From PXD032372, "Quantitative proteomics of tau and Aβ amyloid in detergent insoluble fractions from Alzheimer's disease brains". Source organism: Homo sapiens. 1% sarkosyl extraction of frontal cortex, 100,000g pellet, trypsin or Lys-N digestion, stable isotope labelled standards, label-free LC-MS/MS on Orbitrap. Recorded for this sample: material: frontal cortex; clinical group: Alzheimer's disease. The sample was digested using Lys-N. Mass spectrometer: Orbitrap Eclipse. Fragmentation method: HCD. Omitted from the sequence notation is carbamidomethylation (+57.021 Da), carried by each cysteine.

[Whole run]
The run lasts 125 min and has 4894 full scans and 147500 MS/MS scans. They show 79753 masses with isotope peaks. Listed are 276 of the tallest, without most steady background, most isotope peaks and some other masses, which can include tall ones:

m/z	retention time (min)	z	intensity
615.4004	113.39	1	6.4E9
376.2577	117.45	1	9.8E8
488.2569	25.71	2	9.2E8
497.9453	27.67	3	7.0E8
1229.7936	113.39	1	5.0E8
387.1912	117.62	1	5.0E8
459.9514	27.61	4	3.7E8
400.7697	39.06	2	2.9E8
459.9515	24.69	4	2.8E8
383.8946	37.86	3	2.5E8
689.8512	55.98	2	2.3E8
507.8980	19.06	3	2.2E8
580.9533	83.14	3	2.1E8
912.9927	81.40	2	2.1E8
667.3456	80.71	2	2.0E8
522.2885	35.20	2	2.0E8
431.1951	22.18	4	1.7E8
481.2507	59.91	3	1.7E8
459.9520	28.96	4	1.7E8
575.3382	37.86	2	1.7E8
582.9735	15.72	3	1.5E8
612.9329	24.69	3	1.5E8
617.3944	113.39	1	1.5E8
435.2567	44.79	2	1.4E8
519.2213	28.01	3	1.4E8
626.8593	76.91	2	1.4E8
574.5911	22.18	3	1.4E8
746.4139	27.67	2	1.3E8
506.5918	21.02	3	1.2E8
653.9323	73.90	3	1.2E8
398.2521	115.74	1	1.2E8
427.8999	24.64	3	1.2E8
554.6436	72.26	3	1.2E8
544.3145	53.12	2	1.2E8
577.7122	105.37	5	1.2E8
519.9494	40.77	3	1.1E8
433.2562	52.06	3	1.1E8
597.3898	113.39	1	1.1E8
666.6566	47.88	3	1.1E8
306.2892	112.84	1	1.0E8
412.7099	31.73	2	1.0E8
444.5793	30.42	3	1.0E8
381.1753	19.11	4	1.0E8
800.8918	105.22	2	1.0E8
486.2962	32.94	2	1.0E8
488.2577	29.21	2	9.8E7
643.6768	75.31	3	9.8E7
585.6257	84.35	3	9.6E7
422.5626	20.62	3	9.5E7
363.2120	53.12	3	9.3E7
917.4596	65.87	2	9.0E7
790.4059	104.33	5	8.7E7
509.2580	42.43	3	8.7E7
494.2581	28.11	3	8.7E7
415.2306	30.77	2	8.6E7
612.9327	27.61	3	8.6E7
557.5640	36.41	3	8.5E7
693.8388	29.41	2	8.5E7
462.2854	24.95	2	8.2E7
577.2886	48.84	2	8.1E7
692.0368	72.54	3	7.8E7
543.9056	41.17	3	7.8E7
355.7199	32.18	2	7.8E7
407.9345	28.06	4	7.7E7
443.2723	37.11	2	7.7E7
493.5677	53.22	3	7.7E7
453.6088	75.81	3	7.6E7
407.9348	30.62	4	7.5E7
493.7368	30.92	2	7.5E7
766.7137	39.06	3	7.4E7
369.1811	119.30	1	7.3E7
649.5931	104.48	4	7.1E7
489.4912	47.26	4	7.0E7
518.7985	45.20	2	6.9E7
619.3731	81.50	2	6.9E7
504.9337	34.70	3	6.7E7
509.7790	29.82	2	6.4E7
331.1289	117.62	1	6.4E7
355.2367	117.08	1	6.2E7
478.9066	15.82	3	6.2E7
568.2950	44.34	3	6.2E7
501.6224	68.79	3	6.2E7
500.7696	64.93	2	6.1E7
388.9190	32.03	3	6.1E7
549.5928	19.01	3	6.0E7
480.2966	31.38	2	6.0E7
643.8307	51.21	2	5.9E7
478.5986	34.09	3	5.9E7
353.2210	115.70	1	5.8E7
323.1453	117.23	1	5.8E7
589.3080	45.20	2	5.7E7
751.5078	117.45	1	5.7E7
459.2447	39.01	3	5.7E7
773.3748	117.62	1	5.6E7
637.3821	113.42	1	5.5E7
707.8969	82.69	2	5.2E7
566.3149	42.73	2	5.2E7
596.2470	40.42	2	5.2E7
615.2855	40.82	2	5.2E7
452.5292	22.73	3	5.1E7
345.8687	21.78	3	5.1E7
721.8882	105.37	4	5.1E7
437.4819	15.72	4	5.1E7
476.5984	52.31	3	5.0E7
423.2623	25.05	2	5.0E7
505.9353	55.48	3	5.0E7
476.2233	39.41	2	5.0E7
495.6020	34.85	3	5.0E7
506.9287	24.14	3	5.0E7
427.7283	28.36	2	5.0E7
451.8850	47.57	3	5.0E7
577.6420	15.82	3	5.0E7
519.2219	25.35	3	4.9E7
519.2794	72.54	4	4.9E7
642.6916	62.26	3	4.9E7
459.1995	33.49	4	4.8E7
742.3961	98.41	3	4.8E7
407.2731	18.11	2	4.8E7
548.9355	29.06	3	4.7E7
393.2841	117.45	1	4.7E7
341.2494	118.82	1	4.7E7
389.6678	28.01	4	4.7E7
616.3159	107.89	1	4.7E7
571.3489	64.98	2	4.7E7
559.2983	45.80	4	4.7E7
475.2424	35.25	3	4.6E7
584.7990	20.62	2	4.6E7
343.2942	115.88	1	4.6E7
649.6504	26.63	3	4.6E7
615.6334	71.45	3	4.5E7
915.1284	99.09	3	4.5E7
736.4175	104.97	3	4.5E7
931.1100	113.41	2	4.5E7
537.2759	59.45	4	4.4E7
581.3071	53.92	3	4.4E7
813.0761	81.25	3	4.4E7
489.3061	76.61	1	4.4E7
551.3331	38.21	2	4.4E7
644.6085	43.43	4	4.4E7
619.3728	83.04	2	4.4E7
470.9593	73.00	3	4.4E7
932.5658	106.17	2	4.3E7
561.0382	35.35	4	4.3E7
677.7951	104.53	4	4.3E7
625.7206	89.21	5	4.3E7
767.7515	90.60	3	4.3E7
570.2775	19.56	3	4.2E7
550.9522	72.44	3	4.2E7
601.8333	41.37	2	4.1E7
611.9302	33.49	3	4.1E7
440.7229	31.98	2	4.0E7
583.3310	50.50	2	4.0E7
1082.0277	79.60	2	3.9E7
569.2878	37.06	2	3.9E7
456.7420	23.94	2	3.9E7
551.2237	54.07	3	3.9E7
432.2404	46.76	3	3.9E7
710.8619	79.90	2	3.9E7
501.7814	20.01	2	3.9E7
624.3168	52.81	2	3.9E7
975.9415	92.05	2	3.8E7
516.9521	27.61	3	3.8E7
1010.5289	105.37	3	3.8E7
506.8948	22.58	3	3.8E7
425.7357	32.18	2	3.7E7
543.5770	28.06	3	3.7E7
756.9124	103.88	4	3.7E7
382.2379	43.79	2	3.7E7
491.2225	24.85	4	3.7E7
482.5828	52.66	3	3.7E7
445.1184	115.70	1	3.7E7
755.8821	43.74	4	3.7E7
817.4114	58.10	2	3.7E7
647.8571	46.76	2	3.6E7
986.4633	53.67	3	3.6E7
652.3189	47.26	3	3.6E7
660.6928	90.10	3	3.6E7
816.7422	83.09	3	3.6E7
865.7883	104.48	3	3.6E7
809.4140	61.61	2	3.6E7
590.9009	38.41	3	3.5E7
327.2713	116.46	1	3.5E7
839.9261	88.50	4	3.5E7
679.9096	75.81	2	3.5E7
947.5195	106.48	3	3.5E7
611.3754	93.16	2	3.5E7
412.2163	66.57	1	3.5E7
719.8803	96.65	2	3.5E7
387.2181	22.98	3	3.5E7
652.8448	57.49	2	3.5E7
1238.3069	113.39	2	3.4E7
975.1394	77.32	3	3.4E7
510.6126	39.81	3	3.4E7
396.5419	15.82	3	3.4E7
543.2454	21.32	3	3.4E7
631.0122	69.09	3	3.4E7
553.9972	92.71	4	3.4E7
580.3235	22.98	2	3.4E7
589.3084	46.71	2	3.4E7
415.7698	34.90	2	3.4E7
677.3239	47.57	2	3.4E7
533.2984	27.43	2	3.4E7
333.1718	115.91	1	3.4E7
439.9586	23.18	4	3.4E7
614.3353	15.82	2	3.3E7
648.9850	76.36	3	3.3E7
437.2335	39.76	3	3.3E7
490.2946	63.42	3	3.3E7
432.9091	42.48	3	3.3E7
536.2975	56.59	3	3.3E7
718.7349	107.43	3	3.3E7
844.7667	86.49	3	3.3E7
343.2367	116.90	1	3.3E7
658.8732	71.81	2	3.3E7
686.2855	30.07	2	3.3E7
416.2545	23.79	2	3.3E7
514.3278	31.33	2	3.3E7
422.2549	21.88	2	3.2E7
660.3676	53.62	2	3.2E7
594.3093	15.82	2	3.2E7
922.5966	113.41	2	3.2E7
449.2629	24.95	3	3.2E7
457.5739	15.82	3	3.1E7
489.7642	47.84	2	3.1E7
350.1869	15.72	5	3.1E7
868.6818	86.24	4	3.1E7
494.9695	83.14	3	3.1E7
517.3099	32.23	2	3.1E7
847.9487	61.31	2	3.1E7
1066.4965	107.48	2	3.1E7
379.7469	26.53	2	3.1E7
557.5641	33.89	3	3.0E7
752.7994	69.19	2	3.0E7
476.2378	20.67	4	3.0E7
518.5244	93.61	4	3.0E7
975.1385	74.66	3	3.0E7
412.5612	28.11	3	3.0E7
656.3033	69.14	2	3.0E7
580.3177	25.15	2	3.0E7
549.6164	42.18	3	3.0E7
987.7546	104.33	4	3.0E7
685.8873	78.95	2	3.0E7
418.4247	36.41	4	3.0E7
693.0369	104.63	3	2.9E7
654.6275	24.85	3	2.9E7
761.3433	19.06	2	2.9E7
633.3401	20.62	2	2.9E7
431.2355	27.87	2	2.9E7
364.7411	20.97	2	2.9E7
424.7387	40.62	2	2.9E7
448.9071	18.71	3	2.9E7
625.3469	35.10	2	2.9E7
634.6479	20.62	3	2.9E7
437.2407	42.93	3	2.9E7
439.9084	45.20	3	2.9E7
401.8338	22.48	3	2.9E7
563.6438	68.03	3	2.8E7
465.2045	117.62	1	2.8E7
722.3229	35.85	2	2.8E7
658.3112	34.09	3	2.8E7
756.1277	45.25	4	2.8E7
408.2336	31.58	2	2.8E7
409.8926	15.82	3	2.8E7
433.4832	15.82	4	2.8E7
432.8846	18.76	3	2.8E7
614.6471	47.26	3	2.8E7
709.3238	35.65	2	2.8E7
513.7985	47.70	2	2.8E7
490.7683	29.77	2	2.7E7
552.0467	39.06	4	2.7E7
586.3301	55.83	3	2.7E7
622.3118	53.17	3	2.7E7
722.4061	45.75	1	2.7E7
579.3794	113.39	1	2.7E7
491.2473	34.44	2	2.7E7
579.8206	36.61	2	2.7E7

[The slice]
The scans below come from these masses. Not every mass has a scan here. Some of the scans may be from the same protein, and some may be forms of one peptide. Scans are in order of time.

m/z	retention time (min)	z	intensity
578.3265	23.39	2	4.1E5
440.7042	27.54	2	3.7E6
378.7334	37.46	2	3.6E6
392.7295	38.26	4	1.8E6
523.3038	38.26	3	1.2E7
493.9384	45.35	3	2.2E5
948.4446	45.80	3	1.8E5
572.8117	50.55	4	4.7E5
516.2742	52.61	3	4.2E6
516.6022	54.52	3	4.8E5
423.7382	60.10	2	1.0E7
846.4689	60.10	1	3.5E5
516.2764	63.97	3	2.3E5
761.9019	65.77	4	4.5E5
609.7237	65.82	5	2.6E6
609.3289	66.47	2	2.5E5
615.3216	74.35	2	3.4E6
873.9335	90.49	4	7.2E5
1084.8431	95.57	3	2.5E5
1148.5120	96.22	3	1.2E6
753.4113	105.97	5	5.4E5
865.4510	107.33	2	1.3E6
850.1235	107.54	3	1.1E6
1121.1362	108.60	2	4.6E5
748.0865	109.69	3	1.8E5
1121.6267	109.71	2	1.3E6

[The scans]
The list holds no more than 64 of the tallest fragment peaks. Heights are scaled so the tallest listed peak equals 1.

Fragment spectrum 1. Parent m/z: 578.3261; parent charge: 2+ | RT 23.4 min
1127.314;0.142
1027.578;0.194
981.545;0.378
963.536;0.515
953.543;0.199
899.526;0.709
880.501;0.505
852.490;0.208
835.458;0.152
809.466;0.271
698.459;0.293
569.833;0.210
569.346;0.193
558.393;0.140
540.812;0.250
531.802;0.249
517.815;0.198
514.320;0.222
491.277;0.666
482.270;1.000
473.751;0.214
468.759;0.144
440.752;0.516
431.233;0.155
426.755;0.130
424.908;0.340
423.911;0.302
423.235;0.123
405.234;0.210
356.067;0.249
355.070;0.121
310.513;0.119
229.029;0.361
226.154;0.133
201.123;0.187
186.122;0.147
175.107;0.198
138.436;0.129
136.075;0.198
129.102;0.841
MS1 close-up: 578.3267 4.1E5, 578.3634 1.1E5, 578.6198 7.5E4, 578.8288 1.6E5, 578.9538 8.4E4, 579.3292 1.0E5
Sequence: KPRLGQEATVG
Reliability: 0.90
Annotation: 175.107 [y2] | 201.123 [internal TV] | 226.154 [b2] | 405.234 [b7^2] | 440.752 [b8^2] | 482.270 [b9-18^2] | 491.277 [b9^2] | 531.802 [b10-18^2] | 540.812 [b10^2] | 809.466 [b7] | 880.501 [b8] | 963.536 [b9-18] | 981.545 [b9]

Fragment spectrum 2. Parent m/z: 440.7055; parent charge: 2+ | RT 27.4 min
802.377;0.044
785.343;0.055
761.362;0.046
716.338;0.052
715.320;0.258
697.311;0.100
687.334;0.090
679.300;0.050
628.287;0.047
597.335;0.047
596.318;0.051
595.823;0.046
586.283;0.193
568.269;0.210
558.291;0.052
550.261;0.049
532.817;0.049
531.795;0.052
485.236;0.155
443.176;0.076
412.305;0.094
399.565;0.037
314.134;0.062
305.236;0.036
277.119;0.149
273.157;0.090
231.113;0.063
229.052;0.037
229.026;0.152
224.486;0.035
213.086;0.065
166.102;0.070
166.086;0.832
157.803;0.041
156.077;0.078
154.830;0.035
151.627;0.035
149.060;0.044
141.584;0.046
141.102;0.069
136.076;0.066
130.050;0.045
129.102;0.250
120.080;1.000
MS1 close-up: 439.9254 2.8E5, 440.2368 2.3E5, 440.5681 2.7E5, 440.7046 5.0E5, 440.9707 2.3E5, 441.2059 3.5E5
Sequence: KQAEEEF
Reliability: 0.50
Annotation: 120.080 [imm(F)] | 166.086 [y1] | 277.119 [y2-18] | 558.291 [a5] | 568.269 [b5-18] | 586.283 [b5] | 687.334 [a6] | 697.311 [b6-18] | 715.320 [b6]

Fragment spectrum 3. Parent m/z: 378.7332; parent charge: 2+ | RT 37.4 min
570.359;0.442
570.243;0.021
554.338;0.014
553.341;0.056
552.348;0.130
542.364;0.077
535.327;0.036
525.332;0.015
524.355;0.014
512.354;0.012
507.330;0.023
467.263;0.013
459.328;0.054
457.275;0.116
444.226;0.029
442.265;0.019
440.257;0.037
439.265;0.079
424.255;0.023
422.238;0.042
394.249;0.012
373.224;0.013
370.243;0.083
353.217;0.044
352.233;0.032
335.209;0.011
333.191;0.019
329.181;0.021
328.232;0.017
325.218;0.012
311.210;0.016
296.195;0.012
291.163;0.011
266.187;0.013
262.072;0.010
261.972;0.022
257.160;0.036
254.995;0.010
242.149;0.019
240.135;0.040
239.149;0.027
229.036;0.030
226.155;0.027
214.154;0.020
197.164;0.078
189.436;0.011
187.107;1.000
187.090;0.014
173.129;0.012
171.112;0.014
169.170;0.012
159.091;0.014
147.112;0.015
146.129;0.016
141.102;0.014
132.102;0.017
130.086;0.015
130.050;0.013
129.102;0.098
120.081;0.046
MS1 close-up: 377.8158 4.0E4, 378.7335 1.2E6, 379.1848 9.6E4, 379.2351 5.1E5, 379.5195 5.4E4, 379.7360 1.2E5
Sequence: KQISLPA
Reliability: 0.95
Annotation: 187.107 [y2] | 214.154 [internal QI-28] | 239.149 [b2-18] | 240.135 [b2-17] | 242.149 [internal QI] | 257.160 [b2] | 329.181 [internal QIS] | 352.233 [b3-18] | 353.217 [b3-17] | 370.243 [b3] | 439.265 [b4-18] | 442.265 [internal QISL] | 457.275 [b4] | 542.364 [a5] | 552.348 [b5-18] | 570.359 [b5]

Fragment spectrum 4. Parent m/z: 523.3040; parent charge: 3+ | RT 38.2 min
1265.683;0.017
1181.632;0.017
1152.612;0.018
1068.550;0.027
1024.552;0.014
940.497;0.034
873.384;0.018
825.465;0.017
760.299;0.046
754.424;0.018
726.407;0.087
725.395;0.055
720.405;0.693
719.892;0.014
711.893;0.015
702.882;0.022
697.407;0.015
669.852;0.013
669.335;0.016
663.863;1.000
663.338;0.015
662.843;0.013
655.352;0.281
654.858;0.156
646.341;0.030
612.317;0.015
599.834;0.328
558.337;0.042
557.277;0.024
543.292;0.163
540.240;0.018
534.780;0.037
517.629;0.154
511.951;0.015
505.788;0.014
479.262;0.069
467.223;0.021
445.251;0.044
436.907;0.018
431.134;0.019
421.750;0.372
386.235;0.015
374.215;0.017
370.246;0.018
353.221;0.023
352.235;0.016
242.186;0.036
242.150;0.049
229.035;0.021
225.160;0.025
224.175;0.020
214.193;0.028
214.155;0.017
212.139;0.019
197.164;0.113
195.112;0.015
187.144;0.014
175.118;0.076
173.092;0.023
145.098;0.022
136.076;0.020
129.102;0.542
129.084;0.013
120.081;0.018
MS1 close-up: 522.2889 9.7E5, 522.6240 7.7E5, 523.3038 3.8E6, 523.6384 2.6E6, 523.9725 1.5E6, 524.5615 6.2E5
Sequence: KIQLQDAGRIAAQR
Reliability: 0.99
Annotation: 175.118 [y1] | 214.155 [internal IQ-28] | 214.193 [a2] | 224.175 [b2-18] | 225.160 [b2-17] | 242.150 [internal IQ] | 242.186 [b2] | 352.235 [b3-18] | 353.221 [b3-17] | 370.246 [b3] | 374.215 [y3] | 386.235 [y7^2] | 421.750 [y8^2] | 445.251 [y4] | 479.262 [y9^2] | 505.788 [b9^2] | 517.629 [p-17^3] | 534.780 [y10-17^2] | 543.292 [y10^2] | 558.337 [y5] | 599.834 [y11^2] | 654.858 [y12-18^2] | 655.352 [y12-17^2] | 663.863 [y12^2] | 711.893 [y13-17^2] | 720.405 [y13^2] | 726.407 [b6] | 754.424 [y7-17] | 825.465 [y8-17] | 940.497 [y9-17] | 1068.550 [y10-17] | 1181.632 [y11-17]

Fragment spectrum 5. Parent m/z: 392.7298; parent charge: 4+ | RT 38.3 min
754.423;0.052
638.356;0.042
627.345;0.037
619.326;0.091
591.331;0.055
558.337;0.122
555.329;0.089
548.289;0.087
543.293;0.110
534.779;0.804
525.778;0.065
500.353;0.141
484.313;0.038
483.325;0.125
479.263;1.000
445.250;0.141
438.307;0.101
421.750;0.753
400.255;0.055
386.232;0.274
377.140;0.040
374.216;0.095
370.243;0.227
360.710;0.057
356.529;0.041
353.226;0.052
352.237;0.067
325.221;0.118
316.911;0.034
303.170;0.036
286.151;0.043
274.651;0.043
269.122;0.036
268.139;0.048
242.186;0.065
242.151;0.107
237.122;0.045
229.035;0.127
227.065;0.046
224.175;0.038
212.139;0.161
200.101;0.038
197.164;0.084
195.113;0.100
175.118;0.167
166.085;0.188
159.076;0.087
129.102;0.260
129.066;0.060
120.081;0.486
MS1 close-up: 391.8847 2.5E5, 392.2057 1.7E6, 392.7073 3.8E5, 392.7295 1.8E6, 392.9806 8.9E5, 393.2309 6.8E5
Same neutral mass as scan 4, at another charge and at about the same time. Recurring here: that scan's y1, y3, y4, y5, y7^2, y8^2, y9^2 and y10^2.
Sequence: KIQLQDAGRIAAQR
Reliability: 0.99
Annotation: 129.066 [internal AG] | 175.118 [y1] | 200.101 [internal AQ] | 224.175 [b2-18] | 242.151 [internal IQ] | 242.186 [b2] | 286.151 [y2-17] | 352.237 [b3-18] | 370.243 [b3] | 374.216 [y3] | 386.232 [y7^2] | 421.750 [y8^2] | 445.250 [y4] | 479.263 [y9^2] | 483.325 [b4] | 534.779 [y10-17^2] | 543.293 [y10^2] | 558.337 [y5] | 754.423 [y7-17]

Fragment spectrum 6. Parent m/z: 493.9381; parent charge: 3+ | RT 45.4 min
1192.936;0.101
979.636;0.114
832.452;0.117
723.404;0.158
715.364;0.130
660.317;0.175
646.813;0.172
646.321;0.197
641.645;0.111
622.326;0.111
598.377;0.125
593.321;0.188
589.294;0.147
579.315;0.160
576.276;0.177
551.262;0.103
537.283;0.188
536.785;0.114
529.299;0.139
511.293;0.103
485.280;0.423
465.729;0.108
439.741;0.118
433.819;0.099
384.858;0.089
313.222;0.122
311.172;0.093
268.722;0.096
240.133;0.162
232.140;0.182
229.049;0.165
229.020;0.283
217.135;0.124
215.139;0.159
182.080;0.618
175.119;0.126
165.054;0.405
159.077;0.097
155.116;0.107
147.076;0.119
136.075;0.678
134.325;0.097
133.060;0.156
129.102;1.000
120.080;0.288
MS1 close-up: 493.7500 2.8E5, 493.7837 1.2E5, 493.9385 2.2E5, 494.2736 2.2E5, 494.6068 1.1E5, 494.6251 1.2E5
Sequence: KAISEQTGKELLY
Reliability: 0.99
Annotation: 136.075 [imm(Y)] | 182.080 [y1] | 313.222 [b3] | 511.293 [b5-18] | 529.299 [b5] | 536.785 [b10^2] | 537.283 [y4] | 593.321 [b11^2]

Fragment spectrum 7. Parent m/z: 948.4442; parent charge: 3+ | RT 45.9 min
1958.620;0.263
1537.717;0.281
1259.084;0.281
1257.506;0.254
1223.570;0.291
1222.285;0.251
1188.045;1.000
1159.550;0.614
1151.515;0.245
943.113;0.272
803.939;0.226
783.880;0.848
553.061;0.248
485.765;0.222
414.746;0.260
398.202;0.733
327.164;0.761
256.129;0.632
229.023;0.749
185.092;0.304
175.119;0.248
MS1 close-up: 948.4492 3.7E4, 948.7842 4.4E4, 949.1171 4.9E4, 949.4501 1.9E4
Sequence: [+42.0106]-AAAAAAGPSPGSGPGDSPEGPEGEAPERRR
Reliability: 0.90
Annotation: 175.119 [y1] | 185.092 [b2] | 256.129 [b3] | 327.164 [b4] | 398.202 [b5] | 485.765 [y8^2] | 783.880 [y14^2] | 1159.550 [y23^2] | 1188.045 [y24^2] | 1223.570 [y25^2] | 1259.084 [y26^2]

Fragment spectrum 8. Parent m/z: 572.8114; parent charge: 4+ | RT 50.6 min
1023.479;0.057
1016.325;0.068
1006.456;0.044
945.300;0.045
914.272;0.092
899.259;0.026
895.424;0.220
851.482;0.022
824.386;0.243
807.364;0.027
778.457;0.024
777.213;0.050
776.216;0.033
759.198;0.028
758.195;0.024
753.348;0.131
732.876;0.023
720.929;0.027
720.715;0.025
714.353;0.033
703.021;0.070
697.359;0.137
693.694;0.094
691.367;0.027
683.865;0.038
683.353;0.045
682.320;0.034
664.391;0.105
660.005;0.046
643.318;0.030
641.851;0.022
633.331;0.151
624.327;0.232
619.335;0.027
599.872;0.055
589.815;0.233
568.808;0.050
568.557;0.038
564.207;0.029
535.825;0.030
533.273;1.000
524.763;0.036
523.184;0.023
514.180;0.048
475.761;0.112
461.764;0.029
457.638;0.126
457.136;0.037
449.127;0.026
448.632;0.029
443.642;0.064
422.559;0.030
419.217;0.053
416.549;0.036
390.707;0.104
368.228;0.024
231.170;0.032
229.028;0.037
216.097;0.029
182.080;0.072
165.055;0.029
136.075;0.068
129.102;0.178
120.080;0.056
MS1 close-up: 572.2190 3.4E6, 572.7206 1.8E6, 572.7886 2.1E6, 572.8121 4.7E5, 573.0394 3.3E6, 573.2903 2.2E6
Sequence: KAEEEFNIEKGRLVQTQRL
Reliability: 0.90
Annotation: 120.080 [imm(F)] | 535.825 [y9^2] | 568.557 [p-17^4] | 568.808 [p-17^4 isotope] | 599.872 [y10^2] | 664.391 [y11^2] | 720.715 [y18^3] | 720.929 [y12^2] | 851.482 [y14^2]

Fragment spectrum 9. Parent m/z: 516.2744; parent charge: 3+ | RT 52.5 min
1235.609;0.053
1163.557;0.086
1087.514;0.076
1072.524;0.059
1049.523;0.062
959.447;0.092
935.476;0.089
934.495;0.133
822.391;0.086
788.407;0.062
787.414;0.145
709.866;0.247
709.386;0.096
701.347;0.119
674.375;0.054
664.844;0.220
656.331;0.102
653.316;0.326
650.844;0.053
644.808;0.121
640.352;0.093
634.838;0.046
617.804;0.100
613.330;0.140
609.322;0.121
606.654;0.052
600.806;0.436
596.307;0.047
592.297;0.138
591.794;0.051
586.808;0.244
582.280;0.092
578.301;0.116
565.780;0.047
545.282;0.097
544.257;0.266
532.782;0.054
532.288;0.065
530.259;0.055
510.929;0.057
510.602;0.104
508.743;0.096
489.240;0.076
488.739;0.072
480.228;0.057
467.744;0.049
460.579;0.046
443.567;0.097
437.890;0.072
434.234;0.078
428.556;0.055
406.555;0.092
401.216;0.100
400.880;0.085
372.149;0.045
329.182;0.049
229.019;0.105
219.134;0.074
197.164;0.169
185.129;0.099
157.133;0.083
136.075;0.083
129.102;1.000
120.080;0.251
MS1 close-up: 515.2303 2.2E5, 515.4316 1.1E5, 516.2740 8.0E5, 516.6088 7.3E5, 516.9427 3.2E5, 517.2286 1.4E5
Sequence: KLAANDFFRHQLS
Reliability: 0.99
Annotation: 120.080 [imm(F)] | 157.133 [internal LA-28] | 185.129 [internal LA] | 219.134 [y2] | 329.182 [y3-18] | 372.149 [internal AAND] | 467.744 [y7^2] | 510.602 [p-17^3] | 532.288 [b9^2] | 582.280 [y9^2] | 592.297 [b10-17^2] | 596.307 [b6-17] | 600.806 [b10^2] | 613.330 [b6] | 617.804 [y10^2] | 640.352 [y5] | 644.808 [y11-17^2] | 653.316 [y11^2] | 656.331 [b11-17^2] | 664.844 [b11^2] | 701.347 [y12-17^2] | 709.866 [y12^2] | 787.414 [y6] | 934.495 [y7] | 1049.523 [y8] | 1163.557 [y9]

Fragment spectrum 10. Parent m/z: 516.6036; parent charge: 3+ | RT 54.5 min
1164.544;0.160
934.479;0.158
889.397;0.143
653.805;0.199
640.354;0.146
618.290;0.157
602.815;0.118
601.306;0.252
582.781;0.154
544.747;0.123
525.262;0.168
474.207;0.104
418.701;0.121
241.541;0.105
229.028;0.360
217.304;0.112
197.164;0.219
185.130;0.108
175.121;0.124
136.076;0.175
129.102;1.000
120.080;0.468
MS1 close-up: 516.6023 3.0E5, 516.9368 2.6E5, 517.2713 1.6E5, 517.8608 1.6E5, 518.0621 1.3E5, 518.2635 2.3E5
Relative to scan 9, this peptide measures about 0.99 Da heavier. Recurring here: scan 9's y5 and y7. Shifted by that mass, divided by the ion's charge: scan 9's b10^2 to 601.306, y9 to 1164.544, y9^2 to 582.781, y10^2 to 618.290, y11^2 to 653.805.
Sequence: KLAAN[+0.9840]DFFRHQLS
Reliability: 0.98
Annotation: 120.080 [imm(F)] | 525.262 [y8^2] | 582.781 [y9^2] | 601.306 [b10^2] | 618.290 [y10^2] | 640.354 [y5] | 653.805 [y11^2] | 934.479 [y7] | 1164.544 [y9]

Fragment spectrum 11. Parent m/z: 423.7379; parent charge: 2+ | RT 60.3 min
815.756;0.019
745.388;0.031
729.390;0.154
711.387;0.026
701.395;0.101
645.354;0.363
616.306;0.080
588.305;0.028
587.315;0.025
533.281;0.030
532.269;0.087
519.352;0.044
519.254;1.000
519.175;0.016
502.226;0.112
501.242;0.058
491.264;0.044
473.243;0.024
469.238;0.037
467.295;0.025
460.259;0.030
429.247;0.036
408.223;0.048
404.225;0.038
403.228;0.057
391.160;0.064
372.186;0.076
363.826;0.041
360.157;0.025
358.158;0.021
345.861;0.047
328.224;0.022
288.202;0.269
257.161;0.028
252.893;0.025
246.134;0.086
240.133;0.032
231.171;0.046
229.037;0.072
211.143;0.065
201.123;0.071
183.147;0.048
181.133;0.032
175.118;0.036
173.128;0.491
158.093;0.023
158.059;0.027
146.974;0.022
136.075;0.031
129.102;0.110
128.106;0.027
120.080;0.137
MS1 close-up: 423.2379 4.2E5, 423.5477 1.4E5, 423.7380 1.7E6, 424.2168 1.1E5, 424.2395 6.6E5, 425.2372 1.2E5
Sequence: KQDFPLV
Reliability: 0.99
Annotation: 120.080 [imm(F)] | 231.171 [y2] | 240.133 [b2-17] | 257.161 [b2] | 328.224 [y3] | 360.157 [internal DFP] | 372.186 [b3] | 391.160 [internal QDF] | 501.242 [b4-18] | 502.226 [b4-17] | 519.254 [b4] | 616.306 [b5] | 701.395 [a6] | 729.390 [b6]

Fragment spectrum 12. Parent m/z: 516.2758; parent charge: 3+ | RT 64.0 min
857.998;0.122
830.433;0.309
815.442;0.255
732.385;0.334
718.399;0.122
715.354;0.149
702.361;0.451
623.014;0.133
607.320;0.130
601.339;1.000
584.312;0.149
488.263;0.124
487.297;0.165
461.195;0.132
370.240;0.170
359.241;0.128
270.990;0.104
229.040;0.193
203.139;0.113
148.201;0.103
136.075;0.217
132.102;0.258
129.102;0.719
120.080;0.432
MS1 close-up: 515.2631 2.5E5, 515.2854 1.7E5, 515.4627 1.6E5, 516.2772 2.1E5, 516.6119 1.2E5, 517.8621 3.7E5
Sequence: KIQMSNLMNQARL
Reliability: 0.99
Annotation: 132.102 [y1] | 359.241 [y3] | 370.240 [b3] | 487.297 [y4] | 584.312 [y5-17] | 601.339 [y5] | 702.361 [b6] | 715.354 [y6-17] | 732.385 [y6] | 815.442 [b7]

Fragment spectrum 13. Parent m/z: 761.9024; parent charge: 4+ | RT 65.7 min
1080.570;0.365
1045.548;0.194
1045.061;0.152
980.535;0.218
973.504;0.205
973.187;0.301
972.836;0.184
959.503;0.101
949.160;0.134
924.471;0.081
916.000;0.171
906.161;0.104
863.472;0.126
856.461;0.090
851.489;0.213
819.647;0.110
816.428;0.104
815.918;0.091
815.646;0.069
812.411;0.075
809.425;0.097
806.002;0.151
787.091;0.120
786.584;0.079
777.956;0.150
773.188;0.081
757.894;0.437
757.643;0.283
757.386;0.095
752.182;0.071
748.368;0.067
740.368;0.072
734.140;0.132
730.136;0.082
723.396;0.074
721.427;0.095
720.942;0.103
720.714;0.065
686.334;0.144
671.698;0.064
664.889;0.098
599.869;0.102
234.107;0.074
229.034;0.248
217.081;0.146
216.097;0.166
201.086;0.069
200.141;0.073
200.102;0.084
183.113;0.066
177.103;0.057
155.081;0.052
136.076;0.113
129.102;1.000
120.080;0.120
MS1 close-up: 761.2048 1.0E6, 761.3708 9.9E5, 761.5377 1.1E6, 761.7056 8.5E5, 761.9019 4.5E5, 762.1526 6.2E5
Against scan 8, this peptide measures about 756.36 Da heavier. Shared peaks include scan 8's y10^2, y12^2, y14^2 and y18^3.
Sequence: KAEEIDAKAEEEFNIEKGRLVQTQRL
Reliability: 0.99
Annotation: 120.080 [imm(F)] | 183.113 [b2-17] | 200.141 [b2] | 599.869 [y10^2] | 686.334 [b6] | 720.714 [y18^3] | 720.942 [y12^2] | 757.386 [b7] | 757.643 [p-17^4] | 757.894 [p-17^4 isotope] | 777.956 [y13^2] | 787.091 [y20^3] | 851.489 [y14^2] | 906.161 [y23^3] | 916.000 [y15^2] | 949.160 [y24^3] | 972.836 [y25^3] | 980.535 [y16^2] | 1045.061 [y17^2] | 1080.570 [y18^2]

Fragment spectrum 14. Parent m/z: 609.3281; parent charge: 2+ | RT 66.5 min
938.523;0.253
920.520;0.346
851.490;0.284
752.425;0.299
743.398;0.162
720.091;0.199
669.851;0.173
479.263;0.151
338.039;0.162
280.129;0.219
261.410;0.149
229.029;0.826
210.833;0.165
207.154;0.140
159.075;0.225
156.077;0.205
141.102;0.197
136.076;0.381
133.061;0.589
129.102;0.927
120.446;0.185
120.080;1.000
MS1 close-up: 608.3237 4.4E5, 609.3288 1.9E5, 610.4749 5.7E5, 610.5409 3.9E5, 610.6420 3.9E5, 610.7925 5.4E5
Sequence: KPVAGALDVSFN
Reliability: 0.90
Annotation: 120.080 [imm(F)] | 133.061 [y1] | 280.129 [y2] | 752.425 [b8] | 851.490 [b9] | 920.520 [b10-18] | 938.523 [b10]

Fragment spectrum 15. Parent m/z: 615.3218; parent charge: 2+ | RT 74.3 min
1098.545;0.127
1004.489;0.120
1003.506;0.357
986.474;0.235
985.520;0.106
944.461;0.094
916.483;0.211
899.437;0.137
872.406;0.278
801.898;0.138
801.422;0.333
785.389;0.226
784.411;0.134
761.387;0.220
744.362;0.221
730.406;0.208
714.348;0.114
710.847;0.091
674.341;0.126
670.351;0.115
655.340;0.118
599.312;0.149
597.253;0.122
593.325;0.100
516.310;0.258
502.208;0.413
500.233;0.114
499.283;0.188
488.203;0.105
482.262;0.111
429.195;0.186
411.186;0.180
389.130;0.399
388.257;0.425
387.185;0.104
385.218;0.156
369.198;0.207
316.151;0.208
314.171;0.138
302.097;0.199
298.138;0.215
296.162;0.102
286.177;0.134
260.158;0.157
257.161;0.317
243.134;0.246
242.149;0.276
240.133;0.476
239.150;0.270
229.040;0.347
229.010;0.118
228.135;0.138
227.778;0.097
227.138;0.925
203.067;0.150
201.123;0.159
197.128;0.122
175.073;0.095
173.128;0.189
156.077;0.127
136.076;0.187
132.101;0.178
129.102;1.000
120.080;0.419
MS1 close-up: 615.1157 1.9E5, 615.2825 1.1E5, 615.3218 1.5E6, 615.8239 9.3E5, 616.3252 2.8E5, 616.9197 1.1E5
Sequence: [+42.0106]-ALSDADVQKQI
Reliability: 0.99
Annotation: 132.101 [y1] | 227.138 [b2] | 242.149 [y2-18] | 243.134 [y2-17] | 260.158 [y2] | 286.177 [a3] | 296.162 [b3-18] | 298.138 [internal LSD-18] | 302.097 [internal DAD] | 314.171 [b3] | 316.151 [internal LSD] | 385.218 [internal QKQ] | 387.185 [internal LSDA] | 388.257 [y3] | 389.130 [internal SDAD] | 411.186 [b4-18] | 429.195 [b4] | 499.283 [y4-17] | 500.233 [b5] | 516.310 [y4] | 597.253 [b6-18] | 730.406 [y6] | 784.411 [y7-17] | 899.437 [y8-17] | 916.483 [y8] | 986.474 [y9-17] | 1003.506 [y9] | 1098.545 [b10]

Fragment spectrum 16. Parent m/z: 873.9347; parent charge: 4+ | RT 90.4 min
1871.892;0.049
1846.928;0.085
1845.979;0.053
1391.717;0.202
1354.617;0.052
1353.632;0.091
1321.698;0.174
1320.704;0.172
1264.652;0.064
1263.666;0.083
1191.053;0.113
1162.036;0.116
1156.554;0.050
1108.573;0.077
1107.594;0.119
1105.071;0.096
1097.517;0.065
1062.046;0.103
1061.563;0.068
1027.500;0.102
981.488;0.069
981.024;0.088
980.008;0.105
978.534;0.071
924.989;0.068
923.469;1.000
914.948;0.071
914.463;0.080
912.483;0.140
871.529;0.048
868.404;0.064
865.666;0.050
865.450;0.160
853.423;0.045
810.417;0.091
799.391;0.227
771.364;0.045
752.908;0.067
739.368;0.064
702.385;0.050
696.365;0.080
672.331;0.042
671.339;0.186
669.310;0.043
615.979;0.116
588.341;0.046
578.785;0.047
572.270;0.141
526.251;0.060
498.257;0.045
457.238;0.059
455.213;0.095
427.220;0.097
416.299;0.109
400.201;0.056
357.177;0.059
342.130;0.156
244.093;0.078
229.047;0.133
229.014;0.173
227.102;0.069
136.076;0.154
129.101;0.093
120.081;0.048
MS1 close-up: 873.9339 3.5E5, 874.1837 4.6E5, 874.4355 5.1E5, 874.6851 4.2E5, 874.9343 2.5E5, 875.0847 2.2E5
Sequence: KNDVDVQIDQESYLPEDIAGGVEIYNGDRKI
Reliability: 0.99
Annotation: 136.076 [imm(Y)] | 227.102 [internal PE] | 244.093 [internal DQ] | 342.130 [internal PED] | 357.177 [internal QID] | 400.201 [b7^2] | 416.299 [y3] | 455.213 [internal LPED] | 457.238 [b4] | 526.251 [internal PEDIA] | 572.270 [b5] | 588.341 [y5] | 615.979 [y17^3] | 671.339 [b6] | 696.365 [y13^2] | 702.385 [y6] | 752.908 [y14^2] | 799.391 [b7] | 810.417 [y15^2] | 865.450 [y7] | 912.483 [b8] | 914.463 [y17-18^2] | 914.948 [y17-17^2] | 923.469 [y17^2] | 978.534 [y8] | 980.008 [y18^2] | 1027.500 [b9] | 1061.563 [y19^2] | 1105.071 [y20^2] | 1107.594 [y9] | 1263.666 [y11] | 1320.704 [y12] | 1321.698 [y12 isotope] | 1353.632 [b12-18] | 1354.617 [b12-17] | 1391.717 [y13]

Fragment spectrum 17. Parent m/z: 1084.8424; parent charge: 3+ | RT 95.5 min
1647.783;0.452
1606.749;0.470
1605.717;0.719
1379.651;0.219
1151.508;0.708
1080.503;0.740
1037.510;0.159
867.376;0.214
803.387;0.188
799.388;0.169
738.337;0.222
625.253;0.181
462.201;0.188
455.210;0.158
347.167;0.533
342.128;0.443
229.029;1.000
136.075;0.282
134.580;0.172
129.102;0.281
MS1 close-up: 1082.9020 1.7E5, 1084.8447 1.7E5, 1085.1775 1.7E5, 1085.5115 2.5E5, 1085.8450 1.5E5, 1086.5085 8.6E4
Relative to scan 16, this peptide measures about 240.20 Da lighter. Shared peaks include scan 16's b7. Shifted by that mass: that scan's y7 to 625.253 (y5 here), y8 to 738.337 (y6 here), y9 to 867.376 (y7 here), y12 to 1080.503 (y10 here).
Sequence: KNDVDVQIDQESYLPEDIAGGVEIYN[+0.9840]GDR
Reliability: 0.90
Annotation: 136.075 [imm(Y)] | 342.128 [internal PED] | 347.167 [y3] | 455.210 [internal LPED] | 462.201 [y4] | 625.253 [y5] | 738.337 [y6] | 799.388 [b7] | 803.387 [y15^2] | 867.376 [y7] | 1080.503 [y10] | 1379.651 [y13] | 1605.717 [y15] | 1647.783 [b14]

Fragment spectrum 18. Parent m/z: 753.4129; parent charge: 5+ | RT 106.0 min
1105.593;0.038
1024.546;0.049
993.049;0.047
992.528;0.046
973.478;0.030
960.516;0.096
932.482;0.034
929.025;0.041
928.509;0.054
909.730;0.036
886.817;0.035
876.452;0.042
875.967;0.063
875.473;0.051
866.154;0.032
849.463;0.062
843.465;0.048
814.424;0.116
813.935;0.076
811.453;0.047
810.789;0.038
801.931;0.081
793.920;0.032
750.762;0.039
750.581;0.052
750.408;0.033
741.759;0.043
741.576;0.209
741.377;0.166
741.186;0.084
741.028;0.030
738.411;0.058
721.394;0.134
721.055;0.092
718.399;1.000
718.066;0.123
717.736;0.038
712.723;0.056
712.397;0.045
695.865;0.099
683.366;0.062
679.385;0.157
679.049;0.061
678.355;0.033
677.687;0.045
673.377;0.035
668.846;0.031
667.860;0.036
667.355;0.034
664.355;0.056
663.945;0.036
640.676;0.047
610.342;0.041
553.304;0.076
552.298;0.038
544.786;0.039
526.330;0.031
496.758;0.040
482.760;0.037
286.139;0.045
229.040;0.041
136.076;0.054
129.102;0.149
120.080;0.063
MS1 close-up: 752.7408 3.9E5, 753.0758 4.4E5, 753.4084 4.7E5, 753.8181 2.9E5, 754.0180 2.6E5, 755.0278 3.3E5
Sequence: KDTTRYQVLLDGLVLQGLYQLLEPRM[+15.9949]IVRCR
Reliability: 0.90
Annotation: 136.076 [imm(Y)] | 286.139 [internal LDG] | 496.758 [b8^2] | 544.786 [b9-17^2] | 552.298 [y8^2] | 553.304 [b9^2] | 640.676 [y15^3] | 664.355 [y10-18^2] | 667.355 [b11^2] | 667.860 [b11^2 isotope] | 683.366 [y16^3] | 695.865 [b12^2] | 721.055 [y17^3] | 721.394 [y11-17^2] | 793.920 [y12^2] | 801.931 [b14^2] | 810.789 [y20^3] | 843.465 [y13-64^2] | 849.463 [b15-18^2] | 875.473 [y13^2] | 875.967 [y13^2 isotope] | 886.817 [y22^3] | 928.509 [y15-64^2] | 960.516 [y15^2] | 992.528 [b8] | 1024.546 [y16^2] | 1105.593 [b9]

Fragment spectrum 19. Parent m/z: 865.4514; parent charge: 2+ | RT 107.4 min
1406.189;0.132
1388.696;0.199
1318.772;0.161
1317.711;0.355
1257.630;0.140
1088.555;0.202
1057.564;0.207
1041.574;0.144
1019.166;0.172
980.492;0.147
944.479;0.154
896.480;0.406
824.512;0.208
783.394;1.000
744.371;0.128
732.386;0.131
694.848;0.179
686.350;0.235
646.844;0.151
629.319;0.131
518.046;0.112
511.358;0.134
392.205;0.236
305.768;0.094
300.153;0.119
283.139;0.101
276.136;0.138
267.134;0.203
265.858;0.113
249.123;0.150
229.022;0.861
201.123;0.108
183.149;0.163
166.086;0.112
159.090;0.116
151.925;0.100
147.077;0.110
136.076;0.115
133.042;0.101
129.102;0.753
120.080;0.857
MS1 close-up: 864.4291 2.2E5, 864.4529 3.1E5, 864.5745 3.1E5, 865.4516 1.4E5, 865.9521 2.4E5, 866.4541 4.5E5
Sequence: KIGLVEALCGFQFTF
Reliability: 0.90
Annotation: 120.080 [imm(F)] | 133.042 [imm(C(cam))] | 166.086 [y1] | 249.123 [y2-18] | 267.134 [y2] | 300.153 [internal VEA] | 511.358 [b5] | 732.386 [b13^2] | 824.512 [b8] | 1041.574 [b10]

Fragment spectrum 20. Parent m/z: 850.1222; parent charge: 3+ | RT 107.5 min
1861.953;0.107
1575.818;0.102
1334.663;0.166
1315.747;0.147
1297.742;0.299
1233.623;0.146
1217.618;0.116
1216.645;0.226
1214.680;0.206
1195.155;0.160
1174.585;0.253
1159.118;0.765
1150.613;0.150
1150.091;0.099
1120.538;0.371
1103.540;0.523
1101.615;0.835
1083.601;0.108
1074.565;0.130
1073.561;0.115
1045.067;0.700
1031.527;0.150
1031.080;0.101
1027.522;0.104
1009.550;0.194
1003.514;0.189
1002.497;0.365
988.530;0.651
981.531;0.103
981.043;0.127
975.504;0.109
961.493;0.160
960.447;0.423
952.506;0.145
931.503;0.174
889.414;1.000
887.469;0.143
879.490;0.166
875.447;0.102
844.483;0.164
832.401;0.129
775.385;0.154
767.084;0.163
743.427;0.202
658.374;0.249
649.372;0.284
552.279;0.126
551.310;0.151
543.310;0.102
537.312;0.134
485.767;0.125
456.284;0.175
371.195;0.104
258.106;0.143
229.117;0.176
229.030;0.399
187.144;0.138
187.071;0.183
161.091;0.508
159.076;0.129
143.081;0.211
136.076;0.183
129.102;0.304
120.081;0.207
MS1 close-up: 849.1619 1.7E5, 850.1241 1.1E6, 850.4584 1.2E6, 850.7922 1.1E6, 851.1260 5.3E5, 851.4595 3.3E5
Sequence: KDLVSSLTSGLLTIGDRFGGALDAAA
Reliability: 0.99
Annotation: 120.081 [imm(F)] | 143.081 [y2-18] | 159.076 [internal DA-28] | 161.091 [y2] | 187.071 [internal DA] | 229.117 [internal DL] | 258.106 [internal DAA] | 456.284 [b4] | 485.767 [b10-18^2] | 543.310 [b5] | 551.310 [b11^2] | 649.372 [b13-18^2] | 658.374 [b13^2] | 743.427 [b7] | 844.483 [b8] | 931.503 [b9] | 981.043 [b19^2] | 988.530 [b10] | 1003.514 [y21^2] | 1009.550 [b20^2] | 1045.067 [b21^2] | 1083.601 [b11-18] | 1101.615 [b11] | 1120.538 [y12] | 1150.613 [b23-17^2] | 1159.118 [b23^2] | 1214.680 [b12] | 1233.623 [y13] | 1297.742 [b13-18] | 1315.747 [b13] | 1334.663 [y14]

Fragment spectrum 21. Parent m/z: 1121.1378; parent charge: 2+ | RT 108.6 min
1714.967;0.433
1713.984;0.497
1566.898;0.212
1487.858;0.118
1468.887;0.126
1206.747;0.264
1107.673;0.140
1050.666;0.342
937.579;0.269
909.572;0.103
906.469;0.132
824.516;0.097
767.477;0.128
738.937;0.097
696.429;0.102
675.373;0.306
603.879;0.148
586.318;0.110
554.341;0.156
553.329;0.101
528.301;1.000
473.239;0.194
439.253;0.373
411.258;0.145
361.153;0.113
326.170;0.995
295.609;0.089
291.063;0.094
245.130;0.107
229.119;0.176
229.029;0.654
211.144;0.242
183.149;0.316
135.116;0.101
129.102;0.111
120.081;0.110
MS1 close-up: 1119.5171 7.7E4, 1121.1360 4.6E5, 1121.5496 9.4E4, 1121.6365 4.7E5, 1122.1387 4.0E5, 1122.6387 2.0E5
Sequence: KLINGGIAGLIGVTCVFPIDLA
Reliability: 0.90
Annotation: 120.081 [imm(F)] | 183.149 [internal PI-28] | 211.144 [internal PI] | 229.119 [internal ID] | 245.130 [internal FP] | 326.170 [internal PID] | 361.153 [internal VTC] | 439.253 [internal PIDL] | 473.239 [internal FPID] | 528.301 [y5] | 554.341 [b12^2] | 603.879 [b13^2] | 675.373 [y6] | 696.429 [b7] | 767.477 [b8] | 937.579 [b10] | 1050.666 [b11] | 1107.673 [b12] | 1206.747 [b13] | 1566.898 [b16] | 1713.984 [b17]

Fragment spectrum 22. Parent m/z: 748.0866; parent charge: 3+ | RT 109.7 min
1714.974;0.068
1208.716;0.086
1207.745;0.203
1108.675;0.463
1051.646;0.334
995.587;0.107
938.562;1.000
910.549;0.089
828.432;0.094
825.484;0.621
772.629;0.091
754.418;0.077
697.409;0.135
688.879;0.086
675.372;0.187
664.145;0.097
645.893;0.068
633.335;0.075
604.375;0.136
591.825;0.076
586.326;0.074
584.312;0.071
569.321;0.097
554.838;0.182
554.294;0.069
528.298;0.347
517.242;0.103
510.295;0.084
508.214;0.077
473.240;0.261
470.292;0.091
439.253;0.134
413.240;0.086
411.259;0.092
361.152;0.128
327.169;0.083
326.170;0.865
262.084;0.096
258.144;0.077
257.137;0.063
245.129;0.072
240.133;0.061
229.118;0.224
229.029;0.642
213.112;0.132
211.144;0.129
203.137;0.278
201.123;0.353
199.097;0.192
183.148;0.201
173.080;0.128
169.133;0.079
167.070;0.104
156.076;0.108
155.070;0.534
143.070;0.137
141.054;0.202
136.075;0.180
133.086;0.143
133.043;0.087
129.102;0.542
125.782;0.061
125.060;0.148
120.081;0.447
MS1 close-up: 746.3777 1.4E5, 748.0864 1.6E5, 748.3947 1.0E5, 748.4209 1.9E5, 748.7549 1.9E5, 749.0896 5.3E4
Relative to scan 21, this peptide measures about 0.98 Da heavier. Shared peaks include that scan's y5 and y6. Shifted by that mass, divided by the ion's charge: scan 21's b10 to 938.562, b11 to 1051.646, b12^2 to 554.838, b13 to 1207.745, b13^2 to 604.375.
Sequence: KLIN[+0.9840]GGIAGLIGVTCVFPIDLA
Reliability: 0.85
Annotation: 120.081 [imm(F)] | 133.043 [imm(C(cam))] | 169.133 [b3-18^2] | 203.137 [y2] | 240.133 [internal GVT-18] | 258.144 [internal GVT] | 326.170 [internal PID] | 361.152 [internal VTC] | 413.240 [b9^2] | 439.253 [internal PIDL] | 470.292 [b4] | 473.240 [internal FPID] | 510.295 [b5-17] | 528.298 [y5] | 554.838 [b12^2] | 604.375 [b13^2] | 645.893 [b14-18^2] | 675.372 [y6] | 825.484 [b9] | 938.562 [b10] | 1051.646 [b11] | 1108.675 [b12] | 1207.745 [b13] | 1714.974 [b17]

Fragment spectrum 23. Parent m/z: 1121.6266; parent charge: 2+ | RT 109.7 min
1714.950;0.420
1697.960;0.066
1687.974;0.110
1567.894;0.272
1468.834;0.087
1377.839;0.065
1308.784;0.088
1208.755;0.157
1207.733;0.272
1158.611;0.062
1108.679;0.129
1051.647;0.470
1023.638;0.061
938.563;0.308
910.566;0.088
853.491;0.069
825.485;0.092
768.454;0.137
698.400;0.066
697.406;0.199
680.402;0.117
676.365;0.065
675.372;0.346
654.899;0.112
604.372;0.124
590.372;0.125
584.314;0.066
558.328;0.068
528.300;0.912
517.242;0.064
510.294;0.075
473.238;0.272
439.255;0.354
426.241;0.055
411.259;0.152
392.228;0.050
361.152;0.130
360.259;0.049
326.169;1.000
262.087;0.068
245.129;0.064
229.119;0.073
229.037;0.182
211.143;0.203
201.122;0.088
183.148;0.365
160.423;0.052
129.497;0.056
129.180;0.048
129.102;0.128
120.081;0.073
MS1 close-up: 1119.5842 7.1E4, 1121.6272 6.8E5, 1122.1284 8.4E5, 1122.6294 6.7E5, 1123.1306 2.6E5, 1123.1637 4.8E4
Same neutral mass as scan 22, at another charge and at about the same time. Recurring here: scan 22's b10, b11, b12, b13, b13^2, b17, y5 and y6.
Sequence: KLIN[+0.9840]GGIAGLIGVTCVFPIDLA
Reliability: 0.80
Annotation: 120.081 [imm(F)] | 183.148 [internal PI-28] | 201.122 [internal VT] | 211.143 [internal PI] | 229.119 [internal IN[+0.9840]] | 245.129 [internal FP] | 326.169 [internal PID] | 361.152 [internal VTC] | 439.255 [internal PIDL] | 473.238 [internal FPID] | 510.294 [b5-17] | 528.300 [y5] | 604.372 [b13^2] | 654.899 [b14^2] | 675.372 [y6] | 680.402 [b7-17] | 768.454 [b8] | 825.485 [b9] | 910.566 [a10] | 938.563 [b10] | 1051.647 [b11] | 1108.679 [b12] | 1207.733 [b13] | 1308.784 [b14] | 1468.834 [b15] | 1567.894 [b16] | 1697.960 [b17-17] | 1714.950 [b17]

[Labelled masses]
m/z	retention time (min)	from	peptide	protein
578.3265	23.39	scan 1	KPRLGQEATVG	ACLY
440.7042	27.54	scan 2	KQAEEEF (only a guess)	a variant or close relative of ATP6V1E1, if the peptide is right
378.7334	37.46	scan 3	KQISLPA	SLC25A22
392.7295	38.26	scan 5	KIQLQDAGRIAAQR	SLC25A22
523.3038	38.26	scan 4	KIQLQDAGRIAAQR	SLC25A22
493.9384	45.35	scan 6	KAISEQTGKELLY	ACLY
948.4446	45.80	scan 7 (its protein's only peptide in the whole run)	[+42.0106]-AAAAAAGPSPGSGPGDSPEGPEGEAPERRR	VPS51 (rests on one peptide)
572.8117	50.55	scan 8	KAEEEFNIEKGRLVQTQRL	ATP6V1E1 (or a close relative)
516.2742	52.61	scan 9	KLAANDFFRHQLS	SLC25A22
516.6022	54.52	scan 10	KLAAN[+0.9840]DFFRHQLS	SLC25A22
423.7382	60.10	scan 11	KQDFPLV	ATP6V1E1
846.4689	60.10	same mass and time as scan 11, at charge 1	KQDFPLV	ATP6V1E1
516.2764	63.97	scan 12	KIQMSNLMNQARL	ATP6V1E1
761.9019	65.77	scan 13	KAEEIDAKAEEEFNIEKGRLVQTQRL	ATP6V1E1 (or a close relative)
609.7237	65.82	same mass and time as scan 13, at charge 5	KAEEIDAKAEEEFNIEKGRLVQTQRL	ATP6V1E1 (or a close relative)
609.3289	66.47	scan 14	KPVAGALDVSFN	COPS8
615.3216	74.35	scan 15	[+42.0106]-ALSDADVQKQI	ATP6V1E1
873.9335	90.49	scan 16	KNDVDVQIDQESYLPEDIAGGVEIYNGDRKI	ATP6V1E1
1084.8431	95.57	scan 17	KNDVDVQIDQESYLPEDIAGGVEIYN[+0.9840]GDR	ATP6V1E1
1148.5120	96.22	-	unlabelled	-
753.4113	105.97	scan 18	KDTTRYQVLLDGLVLQGLYQLLEPRM[+15.9949]IVRCR	ATP6V1E1
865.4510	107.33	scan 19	KIGLVEALCGFQFTF	DNAJA2
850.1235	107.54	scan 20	KDLVSSLTSGLLTIGDRFGGALDAAA	ACLY
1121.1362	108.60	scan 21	KLINGGIAGLIGVTCVFPIDLA	SLC25A22
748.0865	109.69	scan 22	KLIN[+0.9840]GGIAGLIGVTCVFPIDLA	SLC25A22
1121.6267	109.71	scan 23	KLIN[+0.9840]GGIAGLIGVTCVFPIDLA (uncertain)	SLC25A22, if the peptide is right

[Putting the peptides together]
- Scans 1, 6 and 20: 3 peptides of ATP-citrate synthase (ACLY, P53396). These scans cover residues 4-16, 86-96 and 918-943 of its 1101 residues.
- Scans 3, 4, 5, 9, 10, 21 and 22: 4 peptides of Mitochondrial glutamate carrier 1 (SLC25A22, Q9H936). These scans cover residues 4-32, 83-95 and 128-141 of its 323 residues. Scan 23 may belong here too.
- Scans 8, 11, 12, 13, 15, 16, 17 and 18: 8 peptides of V-type proton ATPase subunit E 1 (ATP6V1E1, P36543). These scans cover residues 2-12, 26-51, 69-81, 107-144 and 160-190 of its 226 residues. 2 of the peptides could also come from a close relative. Scan 2 may belong here too.